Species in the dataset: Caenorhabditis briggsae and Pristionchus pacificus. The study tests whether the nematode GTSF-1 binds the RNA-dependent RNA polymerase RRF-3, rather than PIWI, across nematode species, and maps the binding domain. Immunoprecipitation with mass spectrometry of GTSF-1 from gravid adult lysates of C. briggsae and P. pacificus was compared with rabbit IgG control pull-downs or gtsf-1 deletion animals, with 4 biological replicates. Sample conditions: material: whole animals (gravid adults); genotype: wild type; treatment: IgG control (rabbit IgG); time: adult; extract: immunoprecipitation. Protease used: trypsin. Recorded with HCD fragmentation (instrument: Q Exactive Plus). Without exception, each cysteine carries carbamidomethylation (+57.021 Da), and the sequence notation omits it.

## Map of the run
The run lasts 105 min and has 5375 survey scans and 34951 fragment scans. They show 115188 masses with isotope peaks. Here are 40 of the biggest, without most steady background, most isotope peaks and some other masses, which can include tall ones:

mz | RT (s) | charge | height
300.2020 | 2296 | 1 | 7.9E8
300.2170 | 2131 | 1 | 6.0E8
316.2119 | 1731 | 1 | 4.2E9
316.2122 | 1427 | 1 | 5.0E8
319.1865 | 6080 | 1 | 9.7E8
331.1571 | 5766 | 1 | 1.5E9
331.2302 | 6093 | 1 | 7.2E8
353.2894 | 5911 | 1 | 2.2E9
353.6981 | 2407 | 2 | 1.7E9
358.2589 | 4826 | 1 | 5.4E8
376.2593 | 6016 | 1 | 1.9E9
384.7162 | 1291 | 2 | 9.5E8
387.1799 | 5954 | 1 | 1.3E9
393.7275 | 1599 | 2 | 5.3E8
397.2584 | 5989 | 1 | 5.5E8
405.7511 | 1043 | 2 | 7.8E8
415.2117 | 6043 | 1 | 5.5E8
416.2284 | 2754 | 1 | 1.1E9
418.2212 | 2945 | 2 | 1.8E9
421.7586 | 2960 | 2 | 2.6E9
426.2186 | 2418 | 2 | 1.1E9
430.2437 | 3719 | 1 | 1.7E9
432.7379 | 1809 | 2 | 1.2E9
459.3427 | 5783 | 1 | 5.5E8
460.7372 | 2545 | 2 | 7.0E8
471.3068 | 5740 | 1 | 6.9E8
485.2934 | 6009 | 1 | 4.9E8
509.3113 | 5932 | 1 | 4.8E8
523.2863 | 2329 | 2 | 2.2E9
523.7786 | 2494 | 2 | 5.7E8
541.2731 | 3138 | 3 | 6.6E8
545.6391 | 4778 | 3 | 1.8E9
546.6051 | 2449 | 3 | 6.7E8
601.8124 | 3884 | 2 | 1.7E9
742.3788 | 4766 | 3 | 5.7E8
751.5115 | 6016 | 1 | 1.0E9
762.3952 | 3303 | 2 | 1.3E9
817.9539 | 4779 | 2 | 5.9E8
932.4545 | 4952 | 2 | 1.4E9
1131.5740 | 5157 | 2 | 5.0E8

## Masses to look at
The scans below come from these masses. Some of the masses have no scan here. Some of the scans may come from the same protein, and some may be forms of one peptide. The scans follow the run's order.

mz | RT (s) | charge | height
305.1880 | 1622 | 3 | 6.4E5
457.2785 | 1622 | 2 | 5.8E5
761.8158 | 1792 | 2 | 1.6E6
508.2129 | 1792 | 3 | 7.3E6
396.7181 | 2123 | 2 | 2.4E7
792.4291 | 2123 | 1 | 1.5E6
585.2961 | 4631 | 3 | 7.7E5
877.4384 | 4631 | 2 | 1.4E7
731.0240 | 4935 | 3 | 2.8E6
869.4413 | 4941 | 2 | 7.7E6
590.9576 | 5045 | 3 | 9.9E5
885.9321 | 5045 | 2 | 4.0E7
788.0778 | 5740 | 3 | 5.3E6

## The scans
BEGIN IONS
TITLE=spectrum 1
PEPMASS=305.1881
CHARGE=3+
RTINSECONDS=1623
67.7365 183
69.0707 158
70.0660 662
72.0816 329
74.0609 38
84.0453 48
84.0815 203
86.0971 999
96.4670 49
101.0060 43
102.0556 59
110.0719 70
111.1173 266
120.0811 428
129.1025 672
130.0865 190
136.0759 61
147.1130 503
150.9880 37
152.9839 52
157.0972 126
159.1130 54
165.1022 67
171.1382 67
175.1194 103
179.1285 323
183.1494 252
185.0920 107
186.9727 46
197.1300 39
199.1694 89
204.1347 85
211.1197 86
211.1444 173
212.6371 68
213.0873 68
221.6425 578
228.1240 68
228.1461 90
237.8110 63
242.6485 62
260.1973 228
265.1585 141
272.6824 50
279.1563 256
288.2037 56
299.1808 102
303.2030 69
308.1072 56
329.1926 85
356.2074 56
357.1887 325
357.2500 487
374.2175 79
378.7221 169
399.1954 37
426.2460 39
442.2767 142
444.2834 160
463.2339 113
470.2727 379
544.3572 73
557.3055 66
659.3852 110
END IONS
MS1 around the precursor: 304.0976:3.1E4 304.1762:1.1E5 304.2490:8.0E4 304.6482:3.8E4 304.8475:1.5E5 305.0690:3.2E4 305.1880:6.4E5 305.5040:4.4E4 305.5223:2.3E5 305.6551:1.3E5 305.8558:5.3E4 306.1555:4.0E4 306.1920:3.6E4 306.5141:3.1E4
Possible peptides:
1. AREISPLK, fairly high, 95%
Protein: Uncharacterized protein (WBGene00111438, A0A454XUG5, Pristionchus pacificus)
Ion assignments:
86.0971,immonium L/I
129.1025,y_1-H2O
70.0660,immonium P
147.1130,y_1
357.2500,y_3
470.2727,b_4
357.1887,b_3
179.1285,y_3++
279.1563,b_5++
183.1494,internal-PL-CO
260.1973,y_2
84.0815,immonium K-NH3
130.0865,y_1-NH3
211.1444,internal-PL
444.2834,y_4
442.2767,a_4
157.0972,internal-SP-CO
185.0920,internal-SP
299.1808,p-H2O+++
228.1461,b_2
211.1197,b_2-NH3
329.1926,a_3
557.3055,b_5
102.0556,immonium E
84.0453,immonium E-H2O
74.0609,y_1++

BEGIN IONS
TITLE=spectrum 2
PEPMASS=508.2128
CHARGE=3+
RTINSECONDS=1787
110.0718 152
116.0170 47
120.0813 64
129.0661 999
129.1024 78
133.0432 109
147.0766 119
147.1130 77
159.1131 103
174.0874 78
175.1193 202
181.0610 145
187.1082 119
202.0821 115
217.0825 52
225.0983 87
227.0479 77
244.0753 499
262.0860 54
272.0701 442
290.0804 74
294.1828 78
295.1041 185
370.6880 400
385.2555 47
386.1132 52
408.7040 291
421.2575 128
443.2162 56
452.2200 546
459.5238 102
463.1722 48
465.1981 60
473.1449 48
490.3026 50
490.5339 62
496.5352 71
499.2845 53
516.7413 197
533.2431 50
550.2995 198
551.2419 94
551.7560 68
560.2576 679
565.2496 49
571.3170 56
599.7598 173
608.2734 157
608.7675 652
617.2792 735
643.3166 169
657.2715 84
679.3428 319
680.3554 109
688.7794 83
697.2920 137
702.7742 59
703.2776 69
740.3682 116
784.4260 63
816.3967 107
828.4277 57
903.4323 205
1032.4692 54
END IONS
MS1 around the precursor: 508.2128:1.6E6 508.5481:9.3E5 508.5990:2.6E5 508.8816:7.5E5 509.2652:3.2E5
Possible peptides:
1. ECNSESHEEFVR, high, 99%
Protein: Uncharacterized protein (WBGene00111438, A0A454XUG5, Pristionchus pacificus)
Ion assignments:
617.2792,y_10++
560.2576,y_9++
608.7675,y_10-NH3++
452.2200,y_7++
272.0701,b_2-H2O
679.3428,y_5
408.7040,y_6++
903.4323,y_7
175.1193,y_1
550.2995,y_4
516.7413,y_8++
608.2734,y_10-H2O++
110.0718,immonium H
697.2920,y_11++
421.2575,y_3
202.0821,internal-NS
133.0432,immonium C(cam)
816.3967,y_6
225.0983,internal-SH
688.7794,y_11-NH3++
174.0874,internal-NS-CO
290.0804,b_2
120.0813,immonium F
465.1981,y_11+++
443.2162,y_7-H2O++
1032.4692,y_8
262.0860,a_2
386.1132,b_3-H2O
217.0825,internal-SE
473.1449,b_4-H2O

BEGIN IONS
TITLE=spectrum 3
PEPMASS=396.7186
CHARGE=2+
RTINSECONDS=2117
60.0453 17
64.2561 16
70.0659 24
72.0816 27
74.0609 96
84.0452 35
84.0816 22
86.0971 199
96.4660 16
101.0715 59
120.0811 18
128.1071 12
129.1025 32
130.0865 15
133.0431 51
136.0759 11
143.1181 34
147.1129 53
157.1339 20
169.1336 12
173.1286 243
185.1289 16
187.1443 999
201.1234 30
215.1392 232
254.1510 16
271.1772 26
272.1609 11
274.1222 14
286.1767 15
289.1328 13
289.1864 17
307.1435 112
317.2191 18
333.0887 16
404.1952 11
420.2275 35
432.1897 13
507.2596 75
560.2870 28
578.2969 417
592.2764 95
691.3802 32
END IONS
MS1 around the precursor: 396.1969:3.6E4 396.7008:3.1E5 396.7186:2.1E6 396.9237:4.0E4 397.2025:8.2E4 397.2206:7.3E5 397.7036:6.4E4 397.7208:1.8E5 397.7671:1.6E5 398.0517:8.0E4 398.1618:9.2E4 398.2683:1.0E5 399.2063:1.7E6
Possible peptides:
1. TLASLCK, high, 99%
Protein: Uncharacterized protein (WBGene00111438, A0A454XUG5, Pristionchus pacificus)
Ion assignments:
187.1443,a_2
578.2969,y_5
173.1286,internal-SL-CO
215.1392,b_2
86.0971,immonium L/I
307.1435,y_2
74.0609,a_1
507.2596,y_4
147.1129,y_1
133.0431,immonium C(cam)
420.2275,y_3
129.1025,y_1-H2O
691.3802,y_6
201.1234,internal-SL
560.2870,y_5-H2O
84.0816,immonium K-NH3
157.1339,internal-LA-CO
60.0453,immonium S
254.1510,internal-LAS-H2O
185.1289,internal-LA
286.1767,b_3
130.0865,y_1-NH3
274.1222,internal-LC
289.1328,y_2-H2O
432.1897,internal-ASLC
272.1609,internal-LAS

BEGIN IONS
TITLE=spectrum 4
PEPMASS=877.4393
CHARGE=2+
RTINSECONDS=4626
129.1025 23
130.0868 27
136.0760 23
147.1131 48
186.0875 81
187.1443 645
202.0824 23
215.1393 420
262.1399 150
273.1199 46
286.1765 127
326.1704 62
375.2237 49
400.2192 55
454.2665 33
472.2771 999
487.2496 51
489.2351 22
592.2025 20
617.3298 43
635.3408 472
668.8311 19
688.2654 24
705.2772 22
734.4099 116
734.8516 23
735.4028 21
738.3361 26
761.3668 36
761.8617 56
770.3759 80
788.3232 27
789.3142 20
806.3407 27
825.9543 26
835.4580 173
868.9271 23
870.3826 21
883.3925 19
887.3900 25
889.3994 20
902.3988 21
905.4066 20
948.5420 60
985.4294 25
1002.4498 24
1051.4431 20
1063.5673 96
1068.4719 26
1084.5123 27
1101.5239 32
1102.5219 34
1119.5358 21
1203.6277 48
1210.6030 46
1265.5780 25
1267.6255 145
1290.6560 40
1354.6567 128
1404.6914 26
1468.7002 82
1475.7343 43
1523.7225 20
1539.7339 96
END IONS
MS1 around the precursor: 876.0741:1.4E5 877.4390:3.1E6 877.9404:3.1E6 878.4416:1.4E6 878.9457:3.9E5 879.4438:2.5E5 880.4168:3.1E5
Possible peptides:
1. TIANSGM[+15.9949]DLTVYPLDK, high, 99%
Protein: Uncharacterized protein (WBGene00111438, A0A454XUG5, Pristionchus pacificus)
Ion assignments:
472.2771,y_4
187.1443,a_2
635.3408,y_5
215.1393,b_2
835.4580,y_7
262.1399,y_2
1267.6255,y_11
1354.6567,y_12
286.1765,b_3
734.4099,y_6
1539.7339,y_14
1063.5673,y_9
1468.7002,y_13
186.0875,internal-AN
770.3759,y_14++
326.1704,internal-PLD
948.5420,y_8
761.8617,y_14-NH3++
400.2192,b_4
487.2496,b_5
375.2237,y_3
147.1131,y_1
1203.6277,y_11-CH4SO
1210.6030,y_10
273.1199,internal-ANS
1475.7343,y_14-CH4SO
617.3298,y_5-H2O
1290.6560,y_12-CH4SO
761.3668,y_14-H2O++
1102.5219,b_11-H2O isotope
454.2665,y_4-H2O
1101.5239,b_11-H2O
806.3407,b_8
788.3232,b_8-H2O
130.0868,y_1-NH3
1265.5780,b_12-NH3
1002.4498,b_10-H2O
734.8516,y_13++
136.0760,immonium Y
868.9271,p-NH3++
129.1025,y_1-H2O
202.0824,internal-NS
489.2351,internal-YPLD
902.3988,b_9-NH3
1119.5358,b_11
789.3142,b_8-NH3
668.8311,y_12-H2O++

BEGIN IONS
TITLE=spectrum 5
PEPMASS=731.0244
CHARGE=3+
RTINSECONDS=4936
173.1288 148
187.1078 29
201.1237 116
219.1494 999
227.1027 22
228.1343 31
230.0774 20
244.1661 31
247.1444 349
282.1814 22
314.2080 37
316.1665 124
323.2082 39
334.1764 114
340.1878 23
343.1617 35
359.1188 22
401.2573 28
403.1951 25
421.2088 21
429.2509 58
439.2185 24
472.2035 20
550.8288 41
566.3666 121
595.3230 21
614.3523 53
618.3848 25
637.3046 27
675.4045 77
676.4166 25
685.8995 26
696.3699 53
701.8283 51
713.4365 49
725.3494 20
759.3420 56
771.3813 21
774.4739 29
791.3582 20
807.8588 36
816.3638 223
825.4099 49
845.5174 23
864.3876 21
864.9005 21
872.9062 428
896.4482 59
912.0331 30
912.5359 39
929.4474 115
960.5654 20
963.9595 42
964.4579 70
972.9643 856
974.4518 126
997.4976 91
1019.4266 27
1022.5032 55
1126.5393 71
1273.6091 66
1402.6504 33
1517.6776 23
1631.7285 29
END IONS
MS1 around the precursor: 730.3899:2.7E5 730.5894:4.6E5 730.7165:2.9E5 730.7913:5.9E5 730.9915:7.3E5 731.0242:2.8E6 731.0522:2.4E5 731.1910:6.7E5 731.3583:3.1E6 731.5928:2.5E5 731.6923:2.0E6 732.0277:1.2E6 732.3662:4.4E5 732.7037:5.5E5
Possible peptides:
1. FVSILNDEFETAETRYEK, high, 99%
Protein: Uncharacterized protein (WBGene00111438, A0A454XUG5, Pristionchus pacificus)
Ion assignments:
219.1494,a_2
972.9643,y_16++
872.9062,y_14++
247.1444,b_2
816.3638,y_13++
173.1288,internal-SI-CO
316.1665,b_3-H2O
201.1237,internal-SI
929.4474,y_15++
334.1764,b_3
997.4976,y_8
1126.5393,y_9
964.4579,y_16-NH3++
1273.6091,y_10
896.4482,y_7
429.2509,b_4-H2O
759.3420,y_12++
1022.5032,y_17++
696.3699,y_5
701.8283,y_11++
825.4099,y_6
963.9595,y_16-H2O++
314.2080,internal-SIL
343.1617,internal-LND
1402.6504,y_11
228.1343,internal-LN
187.1078,internal-VS
1631.7285,y_13
637.3046,y_10++
439.2185,y_3
1517.6776,y_12
359.1188,internal-NDE
421.2088,y_3-H2O
864.3876,y_14-NH3++
595.3230,y_4
725.3494,p-NH3+++
230.0774,internal-ND
472.2035,internal-LNDE

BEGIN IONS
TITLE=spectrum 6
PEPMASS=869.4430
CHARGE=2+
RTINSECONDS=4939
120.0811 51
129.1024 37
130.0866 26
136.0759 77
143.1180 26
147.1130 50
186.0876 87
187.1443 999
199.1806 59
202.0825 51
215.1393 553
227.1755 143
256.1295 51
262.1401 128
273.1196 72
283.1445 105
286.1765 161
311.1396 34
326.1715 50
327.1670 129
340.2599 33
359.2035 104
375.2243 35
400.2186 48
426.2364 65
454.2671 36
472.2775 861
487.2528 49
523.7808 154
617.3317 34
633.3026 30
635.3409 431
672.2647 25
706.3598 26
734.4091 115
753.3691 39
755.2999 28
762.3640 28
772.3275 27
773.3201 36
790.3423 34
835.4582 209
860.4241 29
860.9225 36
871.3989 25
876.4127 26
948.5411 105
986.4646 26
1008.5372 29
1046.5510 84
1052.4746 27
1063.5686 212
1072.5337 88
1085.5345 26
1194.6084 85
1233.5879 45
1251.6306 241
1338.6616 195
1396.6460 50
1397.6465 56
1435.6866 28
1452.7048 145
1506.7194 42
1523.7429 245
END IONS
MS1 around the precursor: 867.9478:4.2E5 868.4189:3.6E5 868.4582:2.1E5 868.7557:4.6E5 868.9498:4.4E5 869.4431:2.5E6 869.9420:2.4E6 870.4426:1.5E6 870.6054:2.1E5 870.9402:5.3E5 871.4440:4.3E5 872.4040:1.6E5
Relative to scan 4, this peptide measures about 15.99 Da lighter. The peaks in common include scan 4's y_2, y_3, y_4, y_5, y_6, y_7, y_8 and y_9. Moved by the same mass: scan 4's b_8 to 790.3423, y_10 to 1194.6084, y_11 to 1251.6306, y_12 to 1338.6616, y_13 to 1452.7048.
Possible peptides:
1. TIANSGMDLTVYPLDK, high, 99%
Protein: Uncharacterized protein (WBGene00111438, A0A454XUG5, Pristionchus pacificus)
Ion assignments:
187.1443,a_2
472.2775,y_4
215.1393,b_2
635.3409,y_5
1523.7429,y_14
1251.6306,y_11
1063.5686,y_9
835.4582,y_7
1338.6616,y_12
286.1765,b_3
1452.7048,y_13
262.1401,y_2
734.4091,y_6
948.5411,y_8
186.0876,internal-AN
1194.6084,y_10
1046.5510,y_9-NH3
136.0759,immonium Y
273.1196,internal-ANS
202.0825,internal-NS
326.1715,internal-PLD
147.1130,y_1
487.2528,b_5
400.2186,b_4
1506.7194,y_14-NH3
753.3691,y_14-H2O++
129.1024,y_1-H2O
860.9225,p-NH3++
454.2671,y_4-H2O
773.3201,b_8-NH3
375.2243,y_3
790.3423,b_8
617.3317,y_5-H2O
1435.6866,y_13-NH3
772.3275,b_8-H2O
130.0866,y_1-NH3
1085.5345,b_11-H2O
986.4646,b_10-H2O

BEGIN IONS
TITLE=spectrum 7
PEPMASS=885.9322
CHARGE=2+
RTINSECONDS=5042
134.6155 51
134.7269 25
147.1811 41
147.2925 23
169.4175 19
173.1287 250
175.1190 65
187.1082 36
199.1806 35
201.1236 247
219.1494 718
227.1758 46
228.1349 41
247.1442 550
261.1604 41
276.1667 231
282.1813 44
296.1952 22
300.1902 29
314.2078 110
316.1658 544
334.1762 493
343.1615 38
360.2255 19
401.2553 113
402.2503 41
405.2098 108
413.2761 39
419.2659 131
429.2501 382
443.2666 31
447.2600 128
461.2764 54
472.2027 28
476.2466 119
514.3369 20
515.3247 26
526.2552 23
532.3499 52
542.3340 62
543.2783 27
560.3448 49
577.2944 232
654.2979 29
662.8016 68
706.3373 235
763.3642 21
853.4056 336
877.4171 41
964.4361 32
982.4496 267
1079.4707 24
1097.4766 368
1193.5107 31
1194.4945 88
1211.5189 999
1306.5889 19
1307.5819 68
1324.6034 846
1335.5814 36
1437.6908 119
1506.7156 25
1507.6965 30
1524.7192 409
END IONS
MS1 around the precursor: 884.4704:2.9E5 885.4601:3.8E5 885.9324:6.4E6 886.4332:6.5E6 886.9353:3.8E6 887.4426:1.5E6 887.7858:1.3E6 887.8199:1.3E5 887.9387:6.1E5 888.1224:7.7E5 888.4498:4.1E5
Relative to scan 5, this peptide measures about 420.20 Da lighter. The peaks in common include scan 5's b_2 and b_3. Moved by the same mass: scan 5's y_4 to 175.1190 (y_1 here), y_5 to 276.1667 (y_2 here), y_6 to 405.2098 (y_3 here), y_7 to 476.2466 (y_4 here), y_8 to 577.2944 (y_5 here).
Possible peptides:
1. FVSILNDEFETAETR, high, 99%
Protein: Uncharacterized protein (WBGene00111438, A0A454XUG5, Pristionchus pacificus)
Ion assignments:
1211.5189,y_10
1324.6034,y_11
219.1494,a_2
247.1442,b_2
316.1658,b_3-H2O
334.1762,b_3
1524.7192,y_13
429.2501,b_4-H2O
1097.4766,y_9
853.4056,y_7
982.4496,y_8
173.1287,internal-SI-CO
201.1236,internal-SI
706.3373,y_6
577.2944,y_5
276.1667,y_2
419.2659,a_4
447.2600,b_4
1437.6908,y_12
476.2466,y_4
314.2078,internal-SIL
405.2098,y_3
1194.4945,y_10-NH3
1307.5819,y_11-NH3
662.8016,y_11++
175.1190,y_1
542.3340,b_5-H2O
532.3499,a_5
560.3448,b_5
227.1758,internal-IL
282.1813,internal-VSI-H2O
877.4171,p-NH3++
228.1349,internal-LN
413.2761,internal-VSIL
343.1615,internal-LND
187.1082,internal-VS
199.1806,internal-IL-CO
964.4361,y_8-H2O
1193.5107,y_10-H2O
1507.6965,y_13-NH3
654.2979,y_11-NH3++
300.1902,internal-VSI
472.2027,internal-LNDE
1506.7156,y_13-H2O
1079.4707,y_9-H2O
296.1952,internal-SIL-H2O
1306.5889,y_11-H2O

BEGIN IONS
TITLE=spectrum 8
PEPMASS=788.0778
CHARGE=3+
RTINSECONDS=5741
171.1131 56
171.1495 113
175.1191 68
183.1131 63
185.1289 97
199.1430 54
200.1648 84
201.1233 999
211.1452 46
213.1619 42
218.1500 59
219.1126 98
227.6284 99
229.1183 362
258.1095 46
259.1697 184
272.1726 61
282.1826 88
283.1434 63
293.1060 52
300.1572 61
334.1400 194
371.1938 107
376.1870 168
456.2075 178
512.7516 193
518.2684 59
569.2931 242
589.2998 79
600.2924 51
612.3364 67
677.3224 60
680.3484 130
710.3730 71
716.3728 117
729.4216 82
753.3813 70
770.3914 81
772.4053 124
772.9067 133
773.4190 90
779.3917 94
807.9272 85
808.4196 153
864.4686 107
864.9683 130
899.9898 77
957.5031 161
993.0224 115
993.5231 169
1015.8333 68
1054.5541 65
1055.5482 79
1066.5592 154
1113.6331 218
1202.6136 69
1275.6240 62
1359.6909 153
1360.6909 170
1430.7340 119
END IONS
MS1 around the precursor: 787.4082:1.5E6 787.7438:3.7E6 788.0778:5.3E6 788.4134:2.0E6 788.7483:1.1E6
Possible peptides:
1. DIFADALALAGTFNTVDHLVEK selected as M+2, fairly high, 90%
Protein: Uncharacterized protein (WBGene00111438, A0A454XUG5, Pristionchus pacificus)
Ion assignments:
201.1233,a_2
229.1183,b_2
334.1400,internal-FAD
1360.6909,y_12 isotope
993.5231,y_19++ isotope
376.1870,b_3
957.5031,y_18++
1066.5592,y_20++
1359.6909,y_12
772.9067,y_14++ isotope
864.9683,y_16++ isotope
680.3484,y_12++
772.4053,y_14++
1430.7340,y_13
993.0224,y_19++
371.1938,internal-ADAL
864.4686,y_16++
807.9272,y_15++
1055.5482,y_9 isotope
899.9898,y_17++
1054.5541,y_9
300.1572,internal-DAL
258.1095,internal-ADA

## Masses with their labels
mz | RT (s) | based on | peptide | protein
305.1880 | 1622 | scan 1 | AREISPLK | Uncharacterized protein (A0A454XUG5)
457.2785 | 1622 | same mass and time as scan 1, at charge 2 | AREISPLK | Uncharacterized protein (A0A454XUG5)
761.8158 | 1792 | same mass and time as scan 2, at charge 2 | ECNSESHEEFVR | Uncharacterized protein (A0A454XUG5)
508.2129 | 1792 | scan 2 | ECNSESHEEFVR | Uncharacterized protein (A0A454XUG5)
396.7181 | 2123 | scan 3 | TLASLCK | Uncharacterized protein (A0A454XUG5)
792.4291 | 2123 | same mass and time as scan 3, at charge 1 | TLASLCK | Uncharacterized protein (A0A454XUG5)
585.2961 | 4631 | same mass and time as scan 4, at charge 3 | TIANSGM[+15.9949]DLTVYPLDK | Uncharacterized protein (A0A454XUG5)
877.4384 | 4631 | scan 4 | TIANSGM[+15.9949]DLTVYPLDK | Uncharacterized protein (A0A454XUG5)
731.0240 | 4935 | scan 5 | FVSILNDEFETAETRYEK | Uncharacterized protein (A0A454XUG5)
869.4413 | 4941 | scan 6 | TIANSGMDLTVYPLDK | Uncharacterized protein (A0A454XUG5)
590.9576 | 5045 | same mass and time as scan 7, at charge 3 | FVSILNDEFETAETR | Uncharacterized protein (A0A454XUG5)
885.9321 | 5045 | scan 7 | FVSILNDEFETAETR | Uncharacterized protein (A0A454XUG5)
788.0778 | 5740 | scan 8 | DIFADALALAGTFNTVDHLVEK selected as M+2 | Uncharacterized protein (A0A454XUG5)

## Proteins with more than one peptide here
- Scans 1, 2, 3, 4, 5, 6, 7 and 8: 7 peptides of Uncharacterized protein (WBGene00111438, A0A454XUG5, Pristionchus pacificus). These scans cover residues 412-423, 428-449, 452-459, 480-486, 535-552 and 558-573 of its 1709 residues.